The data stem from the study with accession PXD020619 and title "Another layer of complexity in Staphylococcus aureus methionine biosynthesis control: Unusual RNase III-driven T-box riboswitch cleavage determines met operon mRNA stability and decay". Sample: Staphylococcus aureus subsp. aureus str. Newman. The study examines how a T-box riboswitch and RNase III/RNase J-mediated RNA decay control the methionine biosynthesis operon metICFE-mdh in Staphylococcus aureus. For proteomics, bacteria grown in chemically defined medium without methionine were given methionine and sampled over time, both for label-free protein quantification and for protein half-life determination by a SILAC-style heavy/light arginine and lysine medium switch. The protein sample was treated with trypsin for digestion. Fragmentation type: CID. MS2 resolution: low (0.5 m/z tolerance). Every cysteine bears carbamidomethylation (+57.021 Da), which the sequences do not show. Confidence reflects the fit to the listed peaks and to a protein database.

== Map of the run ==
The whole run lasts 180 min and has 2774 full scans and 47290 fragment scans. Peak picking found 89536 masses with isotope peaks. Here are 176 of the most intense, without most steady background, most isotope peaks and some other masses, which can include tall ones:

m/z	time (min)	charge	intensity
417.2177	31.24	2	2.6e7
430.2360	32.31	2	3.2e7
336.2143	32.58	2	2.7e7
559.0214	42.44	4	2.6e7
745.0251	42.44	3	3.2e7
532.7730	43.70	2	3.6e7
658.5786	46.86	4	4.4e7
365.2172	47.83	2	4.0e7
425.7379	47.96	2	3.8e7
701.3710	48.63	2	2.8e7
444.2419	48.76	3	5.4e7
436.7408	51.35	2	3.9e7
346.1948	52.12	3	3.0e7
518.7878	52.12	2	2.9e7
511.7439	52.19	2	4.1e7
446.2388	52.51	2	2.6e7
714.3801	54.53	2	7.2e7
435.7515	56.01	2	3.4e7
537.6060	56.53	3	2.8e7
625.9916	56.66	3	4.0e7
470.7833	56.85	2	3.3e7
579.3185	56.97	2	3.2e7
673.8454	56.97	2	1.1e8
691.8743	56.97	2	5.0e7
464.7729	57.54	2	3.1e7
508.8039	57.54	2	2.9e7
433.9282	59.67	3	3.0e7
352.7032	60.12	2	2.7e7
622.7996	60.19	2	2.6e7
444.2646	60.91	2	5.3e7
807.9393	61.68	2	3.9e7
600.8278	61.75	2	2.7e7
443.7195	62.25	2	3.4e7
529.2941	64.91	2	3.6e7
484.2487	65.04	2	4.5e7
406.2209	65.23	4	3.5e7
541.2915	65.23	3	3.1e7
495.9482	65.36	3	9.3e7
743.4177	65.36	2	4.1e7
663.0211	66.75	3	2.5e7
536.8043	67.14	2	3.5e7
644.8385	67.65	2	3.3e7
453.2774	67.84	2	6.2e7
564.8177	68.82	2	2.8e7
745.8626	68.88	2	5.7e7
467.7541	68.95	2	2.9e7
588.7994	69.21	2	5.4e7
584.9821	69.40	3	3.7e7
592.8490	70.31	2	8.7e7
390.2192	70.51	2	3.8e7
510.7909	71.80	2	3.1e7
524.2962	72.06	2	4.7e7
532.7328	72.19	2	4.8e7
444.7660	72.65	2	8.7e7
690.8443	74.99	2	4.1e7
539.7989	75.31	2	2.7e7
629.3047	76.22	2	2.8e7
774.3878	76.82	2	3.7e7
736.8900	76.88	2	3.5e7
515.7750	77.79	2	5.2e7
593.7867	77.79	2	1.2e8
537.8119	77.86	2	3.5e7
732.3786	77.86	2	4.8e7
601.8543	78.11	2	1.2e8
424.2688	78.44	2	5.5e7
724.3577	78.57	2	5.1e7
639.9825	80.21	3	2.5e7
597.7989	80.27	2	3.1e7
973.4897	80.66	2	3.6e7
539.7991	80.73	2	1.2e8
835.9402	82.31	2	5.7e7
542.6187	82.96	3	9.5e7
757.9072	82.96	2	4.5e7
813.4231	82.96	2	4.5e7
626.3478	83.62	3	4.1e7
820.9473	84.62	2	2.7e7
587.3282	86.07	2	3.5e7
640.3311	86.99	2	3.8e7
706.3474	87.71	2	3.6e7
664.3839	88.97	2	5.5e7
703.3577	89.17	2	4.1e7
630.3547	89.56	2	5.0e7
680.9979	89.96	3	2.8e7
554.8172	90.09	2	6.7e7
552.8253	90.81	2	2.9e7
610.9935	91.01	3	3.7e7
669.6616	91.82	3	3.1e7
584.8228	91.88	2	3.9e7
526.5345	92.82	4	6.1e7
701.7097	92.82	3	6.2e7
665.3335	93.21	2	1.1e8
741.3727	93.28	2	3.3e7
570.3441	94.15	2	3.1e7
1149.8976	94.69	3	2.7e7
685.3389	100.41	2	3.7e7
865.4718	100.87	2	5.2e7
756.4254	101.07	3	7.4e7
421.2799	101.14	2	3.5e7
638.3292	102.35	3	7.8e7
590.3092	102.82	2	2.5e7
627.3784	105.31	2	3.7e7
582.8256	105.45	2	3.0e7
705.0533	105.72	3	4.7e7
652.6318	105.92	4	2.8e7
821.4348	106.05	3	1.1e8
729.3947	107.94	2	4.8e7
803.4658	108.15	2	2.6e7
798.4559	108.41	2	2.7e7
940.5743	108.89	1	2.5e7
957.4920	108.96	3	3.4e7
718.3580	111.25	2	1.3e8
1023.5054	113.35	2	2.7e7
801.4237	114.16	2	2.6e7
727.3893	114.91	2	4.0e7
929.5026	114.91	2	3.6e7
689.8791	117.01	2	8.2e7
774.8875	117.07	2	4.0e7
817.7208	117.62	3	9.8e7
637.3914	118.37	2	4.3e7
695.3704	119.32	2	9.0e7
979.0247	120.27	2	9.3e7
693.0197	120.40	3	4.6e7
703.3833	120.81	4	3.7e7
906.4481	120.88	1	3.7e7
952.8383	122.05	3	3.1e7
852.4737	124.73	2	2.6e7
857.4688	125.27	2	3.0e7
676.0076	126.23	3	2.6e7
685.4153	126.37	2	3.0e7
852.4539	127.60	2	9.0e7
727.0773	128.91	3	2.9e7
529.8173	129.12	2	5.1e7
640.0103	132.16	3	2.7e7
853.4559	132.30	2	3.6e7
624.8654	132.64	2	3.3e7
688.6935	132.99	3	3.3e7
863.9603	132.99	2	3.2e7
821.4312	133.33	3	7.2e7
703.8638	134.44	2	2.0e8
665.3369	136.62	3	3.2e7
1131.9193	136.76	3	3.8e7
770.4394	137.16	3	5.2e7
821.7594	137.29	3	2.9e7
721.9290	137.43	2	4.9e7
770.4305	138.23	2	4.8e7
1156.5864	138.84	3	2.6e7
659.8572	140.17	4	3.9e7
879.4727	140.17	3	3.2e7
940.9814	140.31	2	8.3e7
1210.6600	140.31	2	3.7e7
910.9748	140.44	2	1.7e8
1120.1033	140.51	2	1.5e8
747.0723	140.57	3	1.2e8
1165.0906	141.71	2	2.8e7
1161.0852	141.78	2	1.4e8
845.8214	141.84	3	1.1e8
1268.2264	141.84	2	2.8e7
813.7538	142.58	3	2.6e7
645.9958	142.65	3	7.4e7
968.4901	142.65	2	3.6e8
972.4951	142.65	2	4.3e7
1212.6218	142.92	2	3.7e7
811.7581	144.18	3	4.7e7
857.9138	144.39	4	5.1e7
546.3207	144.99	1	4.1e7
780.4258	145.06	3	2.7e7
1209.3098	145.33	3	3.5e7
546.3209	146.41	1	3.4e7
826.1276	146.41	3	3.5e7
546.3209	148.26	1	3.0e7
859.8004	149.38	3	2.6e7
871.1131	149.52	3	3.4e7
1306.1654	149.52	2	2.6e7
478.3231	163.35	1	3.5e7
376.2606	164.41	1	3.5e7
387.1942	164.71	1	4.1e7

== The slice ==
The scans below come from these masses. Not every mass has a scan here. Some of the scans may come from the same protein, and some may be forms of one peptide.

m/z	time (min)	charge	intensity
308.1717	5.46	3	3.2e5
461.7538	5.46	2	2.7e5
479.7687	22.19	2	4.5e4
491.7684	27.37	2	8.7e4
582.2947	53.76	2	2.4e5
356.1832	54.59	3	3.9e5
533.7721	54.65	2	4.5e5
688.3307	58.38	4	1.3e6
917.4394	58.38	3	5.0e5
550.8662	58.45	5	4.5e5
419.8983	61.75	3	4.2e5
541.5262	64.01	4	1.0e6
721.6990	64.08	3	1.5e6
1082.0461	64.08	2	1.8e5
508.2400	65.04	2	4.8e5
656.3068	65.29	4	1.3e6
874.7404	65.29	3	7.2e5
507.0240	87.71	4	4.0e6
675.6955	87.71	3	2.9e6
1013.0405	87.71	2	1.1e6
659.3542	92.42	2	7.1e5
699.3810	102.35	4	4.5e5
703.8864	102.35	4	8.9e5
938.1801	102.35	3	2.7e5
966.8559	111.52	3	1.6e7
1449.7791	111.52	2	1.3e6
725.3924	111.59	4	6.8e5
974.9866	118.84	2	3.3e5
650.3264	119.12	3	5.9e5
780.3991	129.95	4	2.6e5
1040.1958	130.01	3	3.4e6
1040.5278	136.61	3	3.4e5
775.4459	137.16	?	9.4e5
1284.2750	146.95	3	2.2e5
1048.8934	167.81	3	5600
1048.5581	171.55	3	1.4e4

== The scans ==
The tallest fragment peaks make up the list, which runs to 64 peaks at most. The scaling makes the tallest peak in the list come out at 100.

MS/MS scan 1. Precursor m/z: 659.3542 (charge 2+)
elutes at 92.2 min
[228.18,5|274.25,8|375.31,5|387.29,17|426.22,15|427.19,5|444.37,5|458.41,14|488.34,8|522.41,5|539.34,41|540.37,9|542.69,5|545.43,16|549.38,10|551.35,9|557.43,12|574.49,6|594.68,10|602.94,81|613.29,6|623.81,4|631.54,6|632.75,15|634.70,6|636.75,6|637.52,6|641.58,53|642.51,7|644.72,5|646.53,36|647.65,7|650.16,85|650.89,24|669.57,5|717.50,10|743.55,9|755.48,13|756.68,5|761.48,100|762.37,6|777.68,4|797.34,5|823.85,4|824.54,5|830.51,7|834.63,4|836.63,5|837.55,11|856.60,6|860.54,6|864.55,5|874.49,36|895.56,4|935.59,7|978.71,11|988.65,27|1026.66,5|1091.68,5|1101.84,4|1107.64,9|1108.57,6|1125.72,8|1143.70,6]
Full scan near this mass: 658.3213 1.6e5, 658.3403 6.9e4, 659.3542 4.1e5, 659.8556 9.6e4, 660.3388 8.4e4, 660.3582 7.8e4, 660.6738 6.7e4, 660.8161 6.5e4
Candidate sequences:
  ESLNLDTSALVR 0.99
Protein: Uncharacterized protein (NWMN_2160, A0A0H3KI87)
What each peak is: 274.25: y2 | 387.29: y3 | 458.41: y4 | 545.43: y5 | 646.53: y6 | 761.48: y7 | 874.49: y8 | 988.65: y9 | 1101.84: y10 | 551.35: y10^2 | 444.37: b4 | 557.43: b5 | 860.54: b8 | 1143.70: b11 | 743.55: y7-H2O | 856.60: y8-H2O | 426.22: b4-H2O | 539.34: b5-H2O | 755.48: b7-H2O | 1026.66: b10-H2O | 1125.72: b11-H2O | 650.16: precursor-H2O^2 | 647.65: y6 M+1 | 756.68: b7-H2O M+1 | 762.37: y7 M+1

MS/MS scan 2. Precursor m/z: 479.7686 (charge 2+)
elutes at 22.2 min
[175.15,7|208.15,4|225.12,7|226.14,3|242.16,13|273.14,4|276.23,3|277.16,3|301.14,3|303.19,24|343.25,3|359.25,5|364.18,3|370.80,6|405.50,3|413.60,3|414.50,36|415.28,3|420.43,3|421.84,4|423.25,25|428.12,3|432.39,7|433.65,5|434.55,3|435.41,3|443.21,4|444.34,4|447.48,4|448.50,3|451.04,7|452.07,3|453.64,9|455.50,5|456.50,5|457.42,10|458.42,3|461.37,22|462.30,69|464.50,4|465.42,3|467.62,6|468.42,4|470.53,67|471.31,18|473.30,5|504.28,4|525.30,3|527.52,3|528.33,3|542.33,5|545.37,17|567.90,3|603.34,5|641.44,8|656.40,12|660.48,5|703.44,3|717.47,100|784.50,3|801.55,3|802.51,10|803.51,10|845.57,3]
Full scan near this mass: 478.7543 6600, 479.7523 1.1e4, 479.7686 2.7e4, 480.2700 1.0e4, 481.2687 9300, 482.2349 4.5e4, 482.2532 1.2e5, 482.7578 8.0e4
Candidate sequences:
  LQGDIEKR 0.50
  LQGDLEKR 0.50
Protein: Uncharacterized protein (NWMN_2160, A0A0H3KI87)
What each peak is for the first candidate: 175.15: y1 | 303.19: y2 | 432.39: y3 | 545.37: y4 | 660.48: y5 | 717.47: y6 | 845.57: y7 | 423.25: y7^2 | 242.16: b2 | 656.40: b6 | 784.50: b7 | 528.33: y4-NH3 | 414.50: y7-H2O^2 | 225.12: b2-NH3 | 470.53: precursor-H2O^2

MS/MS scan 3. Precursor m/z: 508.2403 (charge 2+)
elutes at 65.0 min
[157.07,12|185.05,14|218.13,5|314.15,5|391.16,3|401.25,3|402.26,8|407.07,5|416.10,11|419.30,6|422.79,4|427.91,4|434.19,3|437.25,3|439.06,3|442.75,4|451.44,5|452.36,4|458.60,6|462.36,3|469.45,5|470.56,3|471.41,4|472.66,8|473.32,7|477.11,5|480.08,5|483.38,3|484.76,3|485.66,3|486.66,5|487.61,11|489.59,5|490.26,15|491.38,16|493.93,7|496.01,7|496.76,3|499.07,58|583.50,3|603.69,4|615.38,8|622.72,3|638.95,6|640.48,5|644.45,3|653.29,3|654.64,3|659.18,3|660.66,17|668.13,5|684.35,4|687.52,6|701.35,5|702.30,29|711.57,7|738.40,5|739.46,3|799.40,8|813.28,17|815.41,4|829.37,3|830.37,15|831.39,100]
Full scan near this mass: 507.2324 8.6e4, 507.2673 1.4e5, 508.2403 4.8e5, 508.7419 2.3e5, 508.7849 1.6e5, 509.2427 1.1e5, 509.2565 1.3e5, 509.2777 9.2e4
Candidate sequences: unassigned

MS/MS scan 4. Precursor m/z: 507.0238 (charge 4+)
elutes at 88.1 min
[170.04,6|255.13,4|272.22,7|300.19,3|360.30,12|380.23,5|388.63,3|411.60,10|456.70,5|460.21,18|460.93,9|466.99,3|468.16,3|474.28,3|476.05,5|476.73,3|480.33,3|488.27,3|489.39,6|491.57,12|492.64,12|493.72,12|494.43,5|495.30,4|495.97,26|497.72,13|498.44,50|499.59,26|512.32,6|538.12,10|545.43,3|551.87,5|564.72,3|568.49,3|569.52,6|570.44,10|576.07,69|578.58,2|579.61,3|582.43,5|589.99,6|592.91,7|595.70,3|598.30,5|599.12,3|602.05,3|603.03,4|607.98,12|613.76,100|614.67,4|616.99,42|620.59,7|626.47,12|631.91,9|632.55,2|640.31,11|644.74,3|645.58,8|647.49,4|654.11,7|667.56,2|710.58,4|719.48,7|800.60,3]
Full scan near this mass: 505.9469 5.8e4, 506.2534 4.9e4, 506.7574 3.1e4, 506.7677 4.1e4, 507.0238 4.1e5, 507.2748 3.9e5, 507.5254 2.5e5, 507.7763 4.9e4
Candidate sequences:
  WLNDGAK[Label:13C(6)15N(2)]PTDTVHNILSK[Label:13C(6)15N(2)] 0.99
Protein: Small ribosomal subunit protein bS16 (rpsP, A6QGD8)
What each peak is: 582.43: y5 | 719.48: y6 | 360.30: y6^2 | 460.21: y8^2 | 616.99: y11^2 | 411.60: y11^3 | 538.12: y15^3 | 576.07: y16^3 | 613.76: y17^3 | 300.19: b2 | 640.31: b6-NH3 | 272.22: a2 | 607.98: y11-H2O^2 or y17-H2O^3

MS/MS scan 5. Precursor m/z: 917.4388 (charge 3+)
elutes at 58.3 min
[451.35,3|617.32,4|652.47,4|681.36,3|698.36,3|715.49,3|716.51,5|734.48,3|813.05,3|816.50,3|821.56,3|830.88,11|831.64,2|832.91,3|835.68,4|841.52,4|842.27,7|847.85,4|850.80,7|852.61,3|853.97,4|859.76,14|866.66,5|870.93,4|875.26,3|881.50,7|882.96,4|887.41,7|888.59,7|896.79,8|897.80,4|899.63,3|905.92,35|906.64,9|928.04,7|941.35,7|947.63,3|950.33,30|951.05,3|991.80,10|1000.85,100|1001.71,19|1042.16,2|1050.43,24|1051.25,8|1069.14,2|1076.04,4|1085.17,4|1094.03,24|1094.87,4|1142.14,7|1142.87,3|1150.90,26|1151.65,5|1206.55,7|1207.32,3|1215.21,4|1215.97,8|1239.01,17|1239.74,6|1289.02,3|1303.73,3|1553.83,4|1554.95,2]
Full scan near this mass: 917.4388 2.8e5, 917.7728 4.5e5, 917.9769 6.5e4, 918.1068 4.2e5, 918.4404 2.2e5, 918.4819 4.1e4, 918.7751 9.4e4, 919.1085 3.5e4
Candidate sequences:
  SSFENSVTAPAGNQGHGLDKSEFDKK 0.90
Protein: Aconitate hydratase A (acnA, P63433)
What each peak is: 881.50: y7 | 1303.73: y11 | 830.88: y15^2 | 950.33: y18^2 | 1000.85: y19^2 | 1050.43: y20^2 | 1094.03: y21^2 | 1150.90: y22^2 | 1215.21: y23^2 | 859.76: y24^3 | 451.35: b4 | 1239.01: b24^2 | 905.92: y17-H2O^2 or y17-NH3^2 | 991.80: y19-H2O^2 or y19-NH3^2

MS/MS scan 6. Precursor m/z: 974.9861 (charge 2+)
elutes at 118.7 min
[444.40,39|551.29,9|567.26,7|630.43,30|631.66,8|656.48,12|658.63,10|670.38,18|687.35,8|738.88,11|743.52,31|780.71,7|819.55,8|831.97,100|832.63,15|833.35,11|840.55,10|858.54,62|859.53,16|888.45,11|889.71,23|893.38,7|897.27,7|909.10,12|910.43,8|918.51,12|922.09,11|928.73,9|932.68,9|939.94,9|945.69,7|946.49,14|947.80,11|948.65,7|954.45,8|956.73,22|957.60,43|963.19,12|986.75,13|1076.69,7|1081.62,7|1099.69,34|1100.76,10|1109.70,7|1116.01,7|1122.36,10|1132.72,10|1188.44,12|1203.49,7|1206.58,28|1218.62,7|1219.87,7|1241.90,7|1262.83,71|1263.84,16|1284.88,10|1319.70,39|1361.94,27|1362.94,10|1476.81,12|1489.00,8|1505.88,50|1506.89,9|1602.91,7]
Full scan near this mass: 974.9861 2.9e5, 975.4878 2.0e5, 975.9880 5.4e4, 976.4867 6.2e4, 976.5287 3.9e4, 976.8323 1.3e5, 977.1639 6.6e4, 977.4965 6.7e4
Candidate sequences:
  GNDGEDVYLKDIWPSIK 0.99
Protein: Aconitate hydratase A (acnA, P63433)
What each peak is: 444.40: y4 | 630.43: y5 | 743.52: y6 | 858.54: y7 | 986.75: y8 | 1099.69: y9 | 1262.83: y10 | 1361.94: y11 | 1476.81: y12 | 831.97: y14^2 | 889.71: y15^2 | 687.35: b7 | 1206.58: b11 | 1319.70: b12 | 1505.88: b13 | 1602.91: b14 | 840.55: y7-H2O | 1081.62: y9-H2O | 670.38: b7-NH3 | 833.35: b8-NH3 | 946.49: b9-NH3 | 859.53: y7 M+1 | 1100.76: y9 M+1 | 1263.84: y10 M+1 | 1362.94: y11 M+1 | 1506.89: b13 M+1

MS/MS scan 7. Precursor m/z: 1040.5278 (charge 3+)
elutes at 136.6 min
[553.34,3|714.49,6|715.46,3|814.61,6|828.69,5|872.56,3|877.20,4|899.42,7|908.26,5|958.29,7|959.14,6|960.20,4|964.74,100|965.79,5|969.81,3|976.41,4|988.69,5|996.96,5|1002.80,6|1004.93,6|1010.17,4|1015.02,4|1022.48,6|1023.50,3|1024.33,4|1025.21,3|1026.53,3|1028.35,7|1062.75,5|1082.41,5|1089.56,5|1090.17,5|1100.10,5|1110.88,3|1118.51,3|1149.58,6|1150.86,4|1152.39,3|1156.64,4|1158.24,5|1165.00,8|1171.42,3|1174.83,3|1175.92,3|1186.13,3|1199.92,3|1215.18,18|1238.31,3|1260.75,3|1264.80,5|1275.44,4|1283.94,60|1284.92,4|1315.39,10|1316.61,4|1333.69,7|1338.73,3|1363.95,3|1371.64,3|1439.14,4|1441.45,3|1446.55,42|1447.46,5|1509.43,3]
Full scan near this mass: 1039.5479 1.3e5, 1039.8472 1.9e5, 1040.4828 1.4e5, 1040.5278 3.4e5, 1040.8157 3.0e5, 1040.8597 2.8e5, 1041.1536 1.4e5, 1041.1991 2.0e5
Candidate sequences:
  INPEVPVDLVIDHSVQ[Deamidated]VDSYANPEALER 0.90
Protein: Aconitate hydratase A (acnA, P63433)
What each peak is: 714.49: y6 | 1062.75: y9 | 1149.58: y10 | 1264.80: y11 | 1186.13: y21^2 | 1283.94: y23^2 | 1446.55: y26^2 | 964.74: y26^3 | 553.34: b5 | 814.61: b15^2 | 715.46: y6 M+1

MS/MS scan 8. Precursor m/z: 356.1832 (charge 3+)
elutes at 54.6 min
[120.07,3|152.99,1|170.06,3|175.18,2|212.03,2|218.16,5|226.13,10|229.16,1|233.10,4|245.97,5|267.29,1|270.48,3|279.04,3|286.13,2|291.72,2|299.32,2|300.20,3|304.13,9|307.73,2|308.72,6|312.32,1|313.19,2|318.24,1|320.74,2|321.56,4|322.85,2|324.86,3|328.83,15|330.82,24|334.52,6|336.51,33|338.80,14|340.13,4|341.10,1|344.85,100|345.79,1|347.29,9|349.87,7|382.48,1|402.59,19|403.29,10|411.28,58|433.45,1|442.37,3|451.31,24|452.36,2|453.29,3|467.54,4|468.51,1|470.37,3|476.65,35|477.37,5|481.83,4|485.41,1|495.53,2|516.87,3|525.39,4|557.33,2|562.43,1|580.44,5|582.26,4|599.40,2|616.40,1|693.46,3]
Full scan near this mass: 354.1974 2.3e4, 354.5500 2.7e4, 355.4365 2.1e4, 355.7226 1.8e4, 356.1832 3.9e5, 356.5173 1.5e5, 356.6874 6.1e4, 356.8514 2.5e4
Candidate sequences:
  NMKLEFER 0.99
Protein: Aconitate hydratase A (acnA, P63433)
What each peak is: 304.13: y2 | 451.31: y3 | 226.13: y3^2 | 580.44: y4 | 693.46: y5 | 347.29: y5^2 | 411.28: y6^2 | 476.65: y7^2 | 245.97: b2 | 308.72: b5^2 | 218.16: a2 | 402.59: y6-H2O^2 or y6-NH3^2 | 120.07: immonium F | 452.36: y3 M+1

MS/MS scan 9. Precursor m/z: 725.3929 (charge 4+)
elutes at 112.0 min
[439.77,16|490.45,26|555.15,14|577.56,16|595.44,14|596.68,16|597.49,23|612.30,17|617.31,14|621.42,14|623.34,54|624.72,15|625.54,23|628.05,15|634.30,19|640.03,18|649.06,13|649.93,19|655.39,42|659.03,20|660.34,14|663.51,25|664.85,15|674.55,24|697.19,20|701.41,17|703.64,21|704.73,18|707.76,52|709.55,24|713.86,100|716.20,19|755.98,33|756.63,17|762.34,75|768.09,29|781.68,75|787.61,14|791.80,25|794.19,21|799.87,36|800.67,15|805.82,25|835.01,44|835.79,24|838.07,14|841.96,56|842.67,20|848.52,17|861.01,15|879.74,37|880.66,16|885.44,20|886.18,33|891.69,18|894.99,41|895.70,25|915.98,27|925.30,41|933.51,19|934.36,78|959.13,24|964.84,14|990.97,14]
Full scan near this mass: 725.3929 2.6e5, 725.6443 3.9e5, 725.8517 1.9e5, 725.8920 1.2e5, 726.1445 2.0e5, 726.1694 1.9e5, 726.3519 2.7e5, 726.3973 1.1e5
Candidate sequences:
  IIEQIGTYNPTSANAPEIKVDEALALK 0.90
Protein: Small ribosomal subunit protein bS16 (rpsP, A6QGD8)
What each peak is: 755.98: y14^2 | 835.01: y16^2 | 885.44: y17^2 | 934.36: y18^2 | 623.34: y18^3 | 990.97: y19^2 | 597.49: b5 | 787.61: b15^2

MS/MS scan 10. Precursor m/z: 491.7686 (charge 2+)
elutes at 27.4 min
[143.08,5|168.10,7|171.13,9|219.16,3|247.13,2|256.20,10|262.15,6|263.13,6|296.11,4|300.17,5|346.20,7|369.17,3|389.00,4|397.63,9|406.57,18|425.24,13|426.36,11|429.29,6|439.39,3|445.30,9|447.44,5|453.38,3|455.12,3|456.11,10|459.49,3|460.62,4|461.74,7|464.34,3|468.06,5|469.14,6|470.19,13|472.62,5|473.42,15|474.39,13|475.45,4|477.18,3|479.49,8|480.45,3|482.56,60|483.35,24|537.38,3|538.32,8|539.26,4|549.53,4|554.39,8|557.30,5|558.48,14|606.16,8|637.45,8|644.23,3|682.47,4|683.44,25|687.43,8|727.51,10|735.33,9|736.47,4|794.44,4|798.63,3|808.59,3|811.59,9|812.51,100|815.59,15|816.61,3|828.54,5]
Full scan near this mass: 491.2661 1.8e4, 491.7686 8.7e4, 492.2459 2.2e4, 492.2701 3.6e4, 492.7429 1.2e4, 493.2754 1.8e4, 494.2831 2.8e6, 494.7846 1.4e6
Candidate sequences:
  AVEEQGITK[Label:13C(6)15N(2)] 0.99
Protein: Aconitate hydratase A (acnA, P63433)
What each peak is: 256.20: y2 | 426.36: y4 | 554.39: y5 | 683.44: y6 | 812.51: y7 | 171.13: b2 | 300.17: b3 | 429.29: b4 | 557.30: b5 | 727.51: b7 | 828.54: b8 | 537.38: y5-NH3 | 794.44: y7-H2O | 143.08: a2 | 482.56: precursor-H2O^2

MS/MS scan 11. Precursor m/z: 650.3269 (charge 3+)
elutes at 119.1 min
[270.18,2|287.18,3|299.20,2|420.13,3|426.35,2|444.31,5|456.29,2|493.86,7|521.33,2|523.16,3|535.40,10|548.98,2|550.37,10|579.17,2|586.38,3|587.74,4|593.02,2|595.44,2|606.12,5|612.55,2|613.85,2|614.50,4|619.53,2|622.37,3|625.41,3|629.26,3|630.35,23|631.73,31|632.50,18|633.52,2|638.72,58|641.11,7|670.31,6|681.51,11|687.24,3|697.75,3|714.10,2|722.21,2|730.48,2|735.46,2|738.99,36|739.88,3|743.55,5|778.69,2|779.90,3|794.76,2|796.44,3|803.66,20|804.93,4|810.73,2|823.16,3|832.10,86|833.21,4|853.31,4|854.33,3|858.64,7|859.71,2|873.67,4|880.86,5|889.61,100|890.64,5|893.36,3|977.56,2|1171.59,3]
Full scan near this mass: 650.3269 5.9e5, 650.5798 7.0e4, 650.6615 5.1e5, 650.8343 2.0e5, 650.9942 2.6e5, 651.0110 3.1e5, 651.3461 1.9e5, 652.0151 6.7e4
Same neutral mass as scan 6, at another charge and at about the same time. Shared peaks include that scan's b7, y4, y5, y6, y7, y14^2 and y15^2.
Candidate sequences:
  GNDGEDVYLKDIWPSIK 0.99
Protein: Aconitate hydratase A (acnA, P63433)
What each peak is: 444.31: y4 | 630.35: y5 | 743.55: y6 | 858.64: y7 | 493.86: y8^2 | 550.37: y9^2 | 681.51: y11^2 | 738.99: y12^2 | 803.66: y13^2 | 832.10: y14^2 | 889.61: y15^2 | 287.18: b3 | 687.24: b7 | 670.31: b7-NH3 | 631.73: y10^2 or y16^3 | 859.71: y7 M+1

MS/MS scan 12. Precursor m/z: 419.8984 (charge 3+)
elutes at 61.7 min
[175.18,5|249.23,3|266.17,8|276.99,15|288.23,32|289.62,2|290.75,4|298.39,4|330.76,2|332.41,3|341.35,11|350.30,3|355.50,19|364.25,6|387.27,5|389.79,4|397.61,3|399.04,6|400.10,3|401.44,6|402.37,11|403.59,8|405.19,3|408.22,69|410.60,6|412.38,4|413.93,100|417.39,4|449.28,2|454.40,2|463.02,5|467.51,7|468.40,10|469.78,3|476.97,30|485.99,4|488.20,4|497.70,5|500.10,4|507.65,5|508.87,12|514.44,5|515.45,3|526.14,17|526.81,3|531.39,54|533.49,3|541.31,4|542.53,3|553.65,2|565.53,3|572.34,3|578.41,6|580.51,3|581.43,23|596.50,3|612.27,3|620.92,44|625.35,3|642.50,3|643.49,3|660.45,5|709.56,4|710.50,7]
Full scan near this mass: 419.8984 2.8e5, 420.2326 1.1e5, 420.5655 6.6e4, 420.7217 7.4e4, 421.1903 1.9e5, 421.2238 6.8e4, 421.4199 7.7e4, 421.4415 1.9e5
Candidate sequences:
  QLKDIENEIR 0.99
Protein: Uncharacterized protein (NWMN_2160, A0A0H3KI87)
What each peak is: 175.18: y1 | 288.23: y2 | 417.39: y3 | 531.39: y4 | 266.17: y4^2 | 660.45: y5 | 508.87: y8^2 | 468.40: b4-NH3 | 581.43: b5-NH3 | 355.50: b6-H2O^2 | 476.97: b8-H2O^2 | 413.93: precursor-H2O^3

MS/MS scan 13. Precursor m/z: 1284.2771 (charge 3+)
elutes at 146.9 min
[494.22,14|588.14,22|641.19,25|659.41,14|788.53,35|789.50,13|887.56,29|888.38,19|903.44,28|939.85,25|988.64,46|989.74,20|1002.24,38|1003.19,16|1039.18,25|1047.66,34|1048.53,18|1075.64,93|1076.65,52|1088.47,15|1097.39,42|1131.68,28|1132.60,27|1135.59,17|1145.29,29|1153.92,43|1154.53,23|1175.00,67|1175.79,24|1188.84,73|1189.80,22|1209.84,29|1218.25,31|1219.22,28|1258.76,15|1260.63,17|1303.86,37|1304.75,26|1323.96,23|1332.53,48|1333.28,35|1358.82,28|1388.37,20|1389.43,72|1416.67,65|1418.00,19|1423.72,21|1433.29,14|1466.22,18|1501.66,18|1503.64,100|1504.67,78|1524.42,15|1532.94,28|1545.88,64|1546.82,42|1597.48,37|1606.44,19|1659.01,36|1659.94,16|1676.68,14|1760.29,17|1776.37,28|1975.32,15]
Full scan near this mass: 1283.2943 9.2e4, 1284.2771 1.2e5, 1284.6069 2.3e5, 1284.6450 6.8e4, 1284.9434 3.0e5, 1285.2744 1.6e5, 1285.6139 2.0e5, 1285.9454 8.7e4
Candidate sequences:
  [Gln->pyro-Glu]-QNHMFFDVEKEDPNYTDVIELDLSTVEASLSGPK 0.99
Protein: Aconitate hydratase A (acnA, P63433)
What each peak is: 659.41: y7 | 788.53: y8 | 887.56: y9 | 988.64: y10 | 1075.64: y11 | 1188.84: y12 | 1303.86: y13 | 1416.67: y14 | 1545.88: y15 | 1659.01: y16 | 1175.00: y22^2 | 494.22: b4 | 641.19: b5 | 903.44: b7 | 1131.68: b9 | 1503.64: b12 | 939.85: b15^2 | 1047.66: b17^2 | 1097.39: b18^2 | 1153.92: b19^2 | 1218.25: b20^2 | 1332.53: b22^2 | 789.50: y8 M+1 | 888.38: y9 M+1 | 989.74: y10 M+1 | 1076.65: y11 M+1 | 1189.80: y12 M+1 | 1304.75: y13 M+1 | 1504.67: b12 M+1 | 1546.82: y15 M+1 | 1659.94: y16 M+1

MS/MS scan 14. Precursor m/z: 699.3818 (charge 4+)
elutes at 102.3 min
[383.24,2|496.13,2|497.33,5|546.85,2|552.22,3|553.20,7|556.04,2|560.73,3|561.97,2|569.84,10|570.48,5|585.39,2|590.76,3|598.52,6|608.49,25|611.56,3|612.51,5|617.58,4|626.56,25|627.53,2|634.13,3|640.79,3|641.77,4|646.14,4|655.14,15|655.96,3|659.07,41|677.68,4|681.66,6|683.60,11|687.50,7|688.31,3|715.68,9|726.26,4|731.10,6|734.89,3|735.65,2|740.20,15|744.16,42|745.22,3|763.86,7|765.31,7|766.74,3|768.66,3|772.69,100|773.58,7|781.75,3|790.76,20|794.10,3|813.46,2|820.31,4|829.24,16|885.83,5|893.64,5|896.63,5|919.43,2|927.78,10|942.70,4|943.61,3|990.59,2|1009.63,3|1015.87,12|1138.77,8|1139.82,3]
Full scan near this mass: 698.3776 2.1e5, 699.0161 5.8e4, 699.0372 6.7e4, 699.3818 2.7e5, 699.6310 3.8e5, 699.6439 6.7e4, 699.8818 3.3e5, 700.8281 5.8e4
Candidate sequences:
  ALEHLGFGALELGGITPKPQPGNPQPR 0.99
Protein: Dihydroorotate dehydrogenase (quinone) (pyrD, A0A0H3KAP8)
What each peak is: 497.33: y4 | 611.56: y5 | 990.59: y9 | 608.49: y11^2 | 659.07: y12^2 | 715.68: y13^2 | 744.16: y14^2 | 772.69: y15^2 | 829.24: y16^2 | 768.66: b7 | 896.63: b9 | 1009.63: b10 | 1138.77: b11 | 569.84: b11^2 | 626.56: b12^2 | 655.14: b13^2 | 683.60: b14^2 | 740.20: b15^2 | 790.76: b16^2 | 1015.87: b20^2 | 1139.82: b11 M+1

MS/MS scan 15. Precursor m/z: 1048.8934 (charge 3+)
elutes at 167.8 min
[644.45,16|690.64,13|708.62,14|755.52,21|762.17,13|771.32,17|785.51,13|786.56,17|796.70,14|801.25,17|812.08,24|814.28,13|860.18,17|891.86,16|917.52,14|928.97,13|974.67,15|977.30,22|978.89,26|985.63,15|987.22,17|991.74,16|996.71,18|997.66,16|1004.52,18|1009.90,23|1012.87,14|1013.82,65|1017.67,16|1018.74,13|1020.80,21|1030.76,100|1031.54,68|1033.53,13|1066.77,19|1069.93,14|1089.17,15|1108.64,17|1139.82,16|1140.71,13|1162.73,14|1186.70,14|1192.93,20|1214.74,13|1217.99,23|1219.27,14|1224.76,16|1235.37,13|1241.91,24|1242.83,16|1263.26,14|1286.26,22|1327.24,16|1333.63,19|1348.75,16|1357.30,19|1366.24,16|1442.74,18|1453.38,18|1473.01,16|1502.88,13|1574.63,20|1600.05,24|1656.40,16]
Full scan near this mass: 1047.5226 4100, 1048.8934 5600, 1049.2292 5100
Candidate sequences: no peptide assigned

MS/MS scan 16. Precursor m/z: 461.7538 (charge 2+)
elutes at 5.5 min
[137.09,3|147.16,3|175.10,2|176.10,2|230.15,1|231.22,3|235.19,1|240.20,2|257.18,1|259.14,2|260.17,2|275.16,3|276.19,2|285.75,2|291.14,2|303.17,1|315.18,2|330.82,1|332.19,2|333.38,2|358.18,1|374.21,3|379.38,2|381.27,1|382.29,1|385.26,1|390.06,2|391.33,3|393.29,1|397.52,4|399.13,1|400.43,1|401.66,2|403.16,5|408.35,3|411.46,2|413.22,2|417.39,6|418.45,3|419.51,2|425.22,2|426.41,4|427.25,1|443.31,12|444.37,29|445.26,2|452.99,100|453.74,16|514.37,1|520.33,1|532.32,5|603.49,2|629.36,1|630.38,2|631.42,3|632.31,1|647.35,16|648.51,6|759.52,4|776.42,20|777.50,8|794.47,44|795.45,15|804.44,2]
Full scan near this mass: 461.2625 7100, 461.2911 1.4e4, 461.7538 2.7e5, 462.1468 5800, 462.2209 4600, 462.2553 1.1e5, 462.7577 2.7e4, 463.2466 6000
Candidate sequences:
  KFDEQKK 0.99
Protein: Small ribosomal subunit protein bS16 (rpsP, A6QGD8)
What each peak is: 147.16: y1 | 275.16: y2 | 403.16: y3 | 532.32: y4 | 647.35: y5 | 794.47: y6 | 276.19: b2 | 391.33: b3 | 776.42: b6 | 374.21: b3-NH3 | 631.42: b5-NH3 | 759.52: b6-NH3 | 452.99: precursor-H2O^2 | 632.31: b5-NH3 M+1 | 648.51: y5 M+1 | 777.50: b6 M+1 | 795.45: y6 M+1

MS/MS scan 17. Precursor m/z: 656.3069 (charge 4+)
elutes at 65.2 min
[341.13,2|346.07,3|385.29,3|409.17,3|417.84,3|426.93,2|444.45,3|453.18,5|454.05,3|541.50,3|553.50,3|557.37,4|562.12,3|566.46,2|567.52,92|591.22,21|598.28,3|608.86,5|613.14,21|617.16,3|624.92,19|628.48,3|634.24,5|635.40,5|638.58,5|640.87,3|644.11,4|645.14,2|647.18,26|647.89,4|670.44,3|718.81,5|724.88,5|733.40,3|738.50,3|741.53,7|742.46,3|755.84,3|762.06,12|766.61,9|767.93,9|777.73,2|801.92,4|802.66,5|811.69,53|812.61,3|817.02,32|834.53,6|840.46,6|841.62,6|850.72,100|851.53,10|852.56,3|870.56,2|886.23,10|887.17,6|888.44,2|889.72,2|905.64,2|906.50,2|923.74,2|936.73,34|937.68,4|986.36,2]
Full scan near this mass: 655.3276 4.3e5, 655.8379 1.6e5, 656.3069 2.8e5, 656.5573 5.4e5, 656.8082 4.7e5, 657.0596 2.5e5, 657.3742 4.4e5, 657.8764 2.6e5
Relative to scan 5, this peptide measures about 128.10 Da lighter. Moved by the same mass, divided by the ion's charge: that scan's y15^2 to 766.61 (y14^2 here), y18^2 to 886.23 (y17^2 here), y19^2 to 936.73 (y18^2 here), y24^3 to 817.02 (y23^3 here).
Candidate sequences:
  SSFENSVTAPAGNQGHGLDKSEFDK 0.99
Protein: Aconitate hydratase A (acnA, P63433)
What each peak is: 409.17: y3 | 766.61: y14^2 | 850.72: y16^2 | 567.52: y16^3 | 886.23: y17^2 | 591.22: y17^3 | 936.73: y18^2 | 624.92: y18^3 | 767.93: y22^3 | 817.02: y23^3 | 762.06: y22-H2O^3 or y22-NH3^3

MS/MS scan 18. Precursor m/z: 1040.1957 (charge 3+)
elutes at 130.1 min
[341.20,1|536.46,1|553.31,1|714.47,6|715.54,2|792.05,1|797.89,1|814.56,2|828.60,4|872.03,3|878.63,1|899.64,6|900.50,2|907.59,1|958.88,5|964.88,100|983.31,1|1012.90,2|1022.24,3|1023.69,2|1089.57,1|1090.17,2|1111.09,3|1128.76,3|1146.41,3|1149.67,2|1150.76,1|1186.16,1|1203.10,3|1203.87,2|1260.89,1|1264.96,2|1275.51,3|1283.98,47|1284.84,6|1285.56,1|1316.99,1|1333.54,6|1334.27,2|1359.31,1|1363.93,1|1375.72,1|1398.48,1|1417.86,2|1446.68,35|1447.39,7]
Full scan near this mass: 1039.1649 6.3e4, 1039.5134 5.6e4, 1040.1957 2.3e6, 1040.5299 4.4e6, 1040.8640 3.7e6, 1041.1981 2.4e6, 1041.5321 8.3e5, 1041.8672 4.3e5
Compared with scan 7, the neutral mass is about 1.00 Da lighter. Recurring here: that scan's y6, y10, y23^2, y26^2 and y26^3.
Candidate sequences:
  INPEVPVDLVIDHSVQVDSYANPEALER 0.90
Protein: Aconitate hydratase A (acnA, P63433)
What each peak is: 714.47: y6 | 828.60: y7 | 899.64: y8 | 1149.67: y10 | 1022.24: y18^2 | 1283.98: y23^2 | 1333.54: y24^2 | 1446.68: y26^2 | 964.88: y26^3 | 1146.41: b21^2 | 1203.10: b22^2 | 715.54: y6 M+1 | 900.50: y8 M+1 | 1150.76: y10 M+1

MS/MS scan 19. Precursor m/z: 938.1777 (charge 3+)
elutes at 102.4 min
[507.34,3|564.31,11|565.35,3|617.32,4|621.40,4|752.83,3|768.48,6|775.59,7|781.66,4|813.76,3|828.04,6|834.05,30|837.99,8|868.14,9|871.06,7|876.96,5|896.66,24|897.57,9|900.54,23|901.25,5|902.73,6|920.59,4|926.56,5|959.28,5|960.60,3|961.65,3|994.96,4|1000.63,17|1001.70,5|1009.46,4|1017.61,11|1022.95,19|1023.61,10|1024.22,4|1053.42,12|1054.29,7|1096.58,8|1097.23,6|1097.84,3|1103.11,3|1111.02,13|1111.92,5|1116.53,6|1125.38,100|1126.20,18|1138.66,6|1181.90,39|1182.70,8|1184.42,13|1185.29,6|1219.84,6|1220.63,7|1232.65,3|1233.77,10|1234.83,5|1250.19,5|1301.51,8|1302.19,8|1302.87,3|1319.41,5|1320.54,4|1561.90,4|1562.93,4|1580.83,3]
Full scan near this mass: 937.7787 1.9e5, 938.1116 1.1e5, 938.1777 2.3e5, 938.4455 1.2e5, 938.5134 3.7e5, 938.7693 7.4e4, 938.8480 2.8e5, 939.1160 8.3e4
Relative to scan 14, the neutral mass is about 18.01 Da heavier. Shared peaks include that scan's b7, b9 and b11. Moved by the same mass, divided by the ion's charge: that scan's y16^2 to 837.99.
Candidate sequences:
  ALEHLGFGALELGGITPK[Label:13C(6)15N(2)]PQPGNPQPR[Label:13C(6)15N(4)] 0.99
Protein: Dihydroorotate dehydrogenase (quinone) (pyrD, A0A0H3KAP8)
What each peak is: 507.34: y4 | 775.59: y7 | 1000.63: y9 | 1233.77: y11 | 837.99: y16^2 | 902.73: y17^2 | 959.28: y18^2 | 1022.95: y20^2 | 1125.38: y22^2 | 1181.90: y23^2 | 1250.19: y24^2 | 834.05: y24^3 | 564.31: b5 | 768.48: b7 | 896.66: b9 | 1138.66: b11 | 1096.58: y21^2 or b22^2 | 565.35: b5 M+1 | 897.57: b9 M+1 | 1001.70: y9 M+1 | 1234.83: y11 M+1

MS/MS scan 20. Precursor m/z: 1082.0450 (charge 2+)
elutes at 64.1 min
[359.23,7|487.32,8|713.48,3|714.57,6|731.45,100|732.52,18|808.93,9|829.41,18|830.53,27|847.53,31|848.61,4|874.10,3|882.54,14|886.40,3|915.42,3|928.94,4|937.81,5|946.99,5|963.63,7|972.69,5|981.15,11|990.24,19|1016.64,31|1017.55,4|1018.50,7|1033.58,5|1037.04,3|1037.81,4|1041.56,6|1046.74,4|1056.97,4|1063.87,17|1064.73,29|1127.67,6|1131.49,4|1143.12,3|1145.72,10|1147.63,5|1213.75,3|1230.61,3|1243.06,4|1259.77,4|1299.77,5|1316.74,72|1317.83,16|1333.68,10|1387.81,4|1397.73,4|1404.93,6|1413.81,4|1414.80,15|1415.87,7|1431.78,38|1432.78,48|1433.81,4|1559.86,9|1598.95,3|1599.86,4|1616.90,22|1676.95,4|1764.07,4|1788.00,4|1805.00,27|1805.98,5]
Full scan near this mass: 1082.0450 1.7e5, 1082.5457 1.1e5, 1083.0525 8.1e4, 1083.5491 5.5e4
Candidate sequences:
  ALSQFGKDGNEGEVPFKPSR 0.99
Protein: Aconitate hydratase A (acnA, P63433)
What each peak is: 359.23: y3 | 487.32: y4 | 731.45: y6 | 1016.64: y9 | 1145.72: y10 | 1259.77: y11 | 1316.74: y12 | 1431.78: y13 | 1559.86: y14 | 1616.90: y15 | 808.93: y15^2 | 1764.07: y16 | 882.54: y16^2 | 990.24: y18^2 | 1046.74: y19^2 | 732.52: b7 | 847.53: b8 | 1018.50: b10 | 1147.63: b11 | 1333.68: b13 | 1432.78: b14 | 1676.95: b16 | 1805.00: b17 | 713.48: y6-H2O | 1127.67: y10-H2O | 1299.77: y12-NH3 | 1413.81: y13-H2O | 1598.95: y15-H2O | 1599.86: y15-NH3 | 981.15: y18-H2O^2 | 829.41: b8-H2O | 886.40: b9-H2O | 1788.00: b17-NH3 | 830.53: y7 or b8-NH3 | 1414.80: b14-H2O or y13-NH3 | 848.61: b8 M+1 | 1017.55: y9 M+1 | 1317.83: y12 M+1 | 1433.81: b14 M+1 | 1805.98: b17 M+1

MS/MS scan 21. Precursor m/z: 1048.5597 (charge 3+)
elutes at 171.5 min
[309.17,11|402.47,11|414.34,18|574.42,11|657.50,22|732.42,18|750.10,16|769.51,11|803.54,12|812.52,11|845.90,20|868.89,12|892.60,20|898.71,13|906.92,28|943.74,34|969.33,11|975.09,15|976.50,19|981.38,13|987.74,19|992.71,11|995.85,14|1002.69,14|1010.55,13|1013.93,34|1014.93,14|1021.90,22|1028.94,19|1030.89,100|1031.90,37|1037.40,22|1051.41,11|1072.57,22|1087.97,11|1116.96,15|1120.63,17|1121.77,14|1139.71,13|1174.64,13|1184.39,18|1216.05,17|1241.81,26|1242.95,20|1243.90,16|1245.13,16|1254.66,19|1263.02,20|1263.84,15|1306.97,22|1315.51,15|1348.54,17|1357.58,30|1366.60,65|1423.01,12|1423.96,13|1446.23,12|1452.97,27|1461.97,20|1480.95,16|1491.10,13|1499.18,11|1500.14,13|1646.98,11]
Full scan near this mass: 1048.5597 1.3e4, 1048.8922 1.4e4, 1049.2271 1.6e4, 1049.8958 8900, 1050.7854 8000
Candidate sequences:
  ANYLASPQLVVAYALAGTVDIDLQNEPIGK 0.90
Protein: Aconitate hydratase A (acnA, P63433)
What each peak is: 414.34: y4 | 657.50: y6 | 898.71: y8 | 1013.93: y9 | 1241.81: y11 | 750.10: y14^2 | 1263.02: y24^2 | 1461.97: b14 | 1423.96: y13-H2O | 1480.95: y14-H2O | 1139.71: b11-NH3 | 1499.18: y14 or b29^2 | 1014.93: y9 M+1 | 1242.95: y11 M+1

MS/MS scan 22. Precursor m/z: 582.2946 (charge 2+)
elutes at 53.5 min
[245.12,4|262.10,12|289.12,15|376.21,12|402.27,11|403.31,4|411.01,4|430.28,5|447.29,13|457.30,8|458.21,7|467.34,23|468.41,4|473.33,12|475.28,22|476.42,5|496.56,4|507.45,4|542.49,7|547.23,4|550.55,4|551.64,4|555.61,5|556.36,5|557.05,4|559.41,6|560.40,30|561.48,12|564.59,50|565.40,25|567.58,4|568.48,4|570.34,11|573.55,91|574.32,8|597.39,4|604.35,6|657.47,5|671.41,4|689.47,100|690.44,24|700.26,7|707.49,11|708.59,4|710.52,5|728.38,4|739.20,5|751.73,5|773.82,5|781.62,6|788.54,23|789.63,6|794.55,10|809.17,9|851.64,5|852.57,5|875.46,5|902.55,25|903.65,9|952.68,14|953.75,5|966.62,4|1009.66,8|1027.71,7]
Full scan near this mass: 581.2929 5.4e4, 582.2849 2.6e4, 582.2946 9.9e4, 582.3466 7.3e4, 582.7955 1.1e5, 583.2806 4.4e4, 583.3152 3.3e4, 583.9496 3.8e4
Candidate sequences:
  FNNVESAINR 0.99
Protein: Dihydropteroate synthase (folP, A0A0H3K750)
What each peak is: 289.12: y2 | 402.27: y3 | 473.33: y4 | 560.40: y5 | 689.47: y6 | 788.54: y7 | 902.55: y8 | 262.10: b2 | 376.21: b3 | 475.28: b4 | 604.35: b5 | 875.46: b8 | 671.41: y6-H2O | 245.12: b2-NH3 | 457.30: b4-H2O | 447.29: a4 | 573.55: precursor-H2O^2 | 403.31: y3 M+1 | 476.42: b4 M+1 | 561.48: y5 M+1 | 690.44: y6 M+1 | 789.63: y7 M+1 | 903.65: y8 M+1

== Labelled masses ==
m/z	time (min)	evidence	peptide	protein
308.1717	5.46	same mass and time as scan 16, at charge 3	KFDEQKK	rpsP
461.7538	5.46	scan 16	KFDEQKK	rpsP
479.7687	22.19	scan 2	LQGDIEKR (I or L uncertain)	Uncharacterized protein (A0A0H3KI87)
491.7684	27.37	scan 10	AVEEQGITK[Label:13C(6)15N(2)]	acnA
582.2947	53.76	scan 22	FNNVESAINR	folP
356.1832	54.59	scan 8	NMKLEFER	acnA
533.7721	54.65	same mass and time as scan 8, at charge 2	NMKLEFER	acnA
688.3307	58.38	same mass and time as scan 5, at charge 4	SSFENSVTAPAGNQGHGLDKSEFDKK	acnA
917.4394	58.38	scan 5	SSFENSVTAPAGNQGHGLDKSEFDKK	acnA
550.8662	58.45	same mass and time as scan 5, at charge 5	SSFENSVTAPAGNQGHGLDKSEFDKK	acnA
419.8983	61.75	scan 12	QLKDIENEIR	Uncharacterized protein (A0A0H3KI87)
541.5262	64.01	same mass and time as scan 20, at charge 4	ALSQFGKDGNEGEVPFKPSR	acnA
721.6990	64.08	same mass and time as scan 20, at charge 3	ALSQFGKDGNEGEVPFKPSR	acnA
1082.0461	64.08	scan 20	ALSQFGKDGNEGEVPFKPSR	acnA
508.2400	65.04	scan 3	no label	-
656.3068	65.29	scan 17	SSFENSVTAPAGNQGHGLDKSEFDK	acnA
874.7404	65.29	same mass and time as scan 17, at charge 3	SSFENSVTAPAGNQGHGLDKSEFDK	acnA
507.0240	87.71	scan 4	WLNDGAK[Label:13C(6)15N(2)]PTDTVHNILSK[Label:13C(6)15N(2)]	rpsP
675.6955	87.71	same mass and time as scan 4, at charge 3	WLNDGAK[Label:13C(6)15N(2)]PTDTVHNILSK[Label:13C(6)15N(2)]	rpsP
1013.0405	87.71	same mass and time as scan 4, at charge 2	WLNDGAK[Label:13C(6)15N(2)]PTDTVHNILSK[Label:13C(6)15N(2)]	rpsP
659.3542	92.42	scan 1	ESLNLDTSALVR	Uncharacterized protein (A0A0H3KI87)
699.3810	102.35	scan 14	ALEHLGFGALELGGITPKPQPGNPQPR	pyrD
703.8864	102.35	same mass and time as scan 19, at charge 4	ALEHLGFGALELGGITPK[Label:13C(6)15N(2)]PQPGNPQPR[Label:13C(6)15N(4)]	pyrD
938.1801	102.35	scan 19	ALEHLGFGALELGGITPK[Label:13C(6)15N(2)]PQPGNPQPR[Label:13C(6)15N(4)]	pyrD
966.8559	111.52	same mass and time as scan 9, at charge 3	IIEQIGTYNPTSANAPEIKVDEALALK	rpsP
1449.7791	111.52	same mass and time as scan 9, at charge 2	IIEQIGTYNPTSANAPEIKVDEALALK	rpsP
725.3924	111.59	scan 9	IIEQIGTYNPTSANAPEIKVDEALALK	rpsP
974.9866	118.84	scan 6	GNDGEDVYLKDIWPSIK	acnA
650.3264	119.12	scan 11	GNDGEDVYLKDIWPSIK	acnA
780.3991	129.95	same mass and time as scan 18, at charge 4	INPEVPVDLVIDHSVQVDSYANPEALER	acnA
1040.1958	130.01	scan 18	INPEVPVDLVIDHSVQVDSYANPEALER	acnA
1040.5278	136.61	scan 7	INPEVPVDLVIDHSVQ[Deamidated]VDSYANPEALER	acnA
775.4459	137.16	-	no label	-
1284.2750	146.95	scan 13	[Gln->pyro-Glu]-QNHMFFDVEKEDPNYTDVIELDLSTVEASLSGPK	acnA
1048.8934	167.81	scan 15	no label	-
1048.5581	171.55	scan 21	ANYLASPQLVVAYALAGTVDIDLQNEPIGK	acnA

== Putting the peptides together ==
- Scans 1, 2 and 12: 3 peptides of Uncharacterized protein (NWMN_2160, A0A0H3KI87). These scans cover residues 17-46 of its 54 residues.
- Scans 4, 9 and 16: 3 peptides of Small ribosomal subunit protein bS16 (rpsP, A6QGD8). These scans cover residues 33-77 and 83-89 of its 91 residues.
- Scans 5, 6, 7, 8, 10, 11, 13, 17, 18, 20 and 21: 9 peptides of Aconitate hydratase A (acnA, P63433). These scans cover residues 27-35, 66-85, 117-152, 346-379, 392-417 and 554-600 of its 901 residues.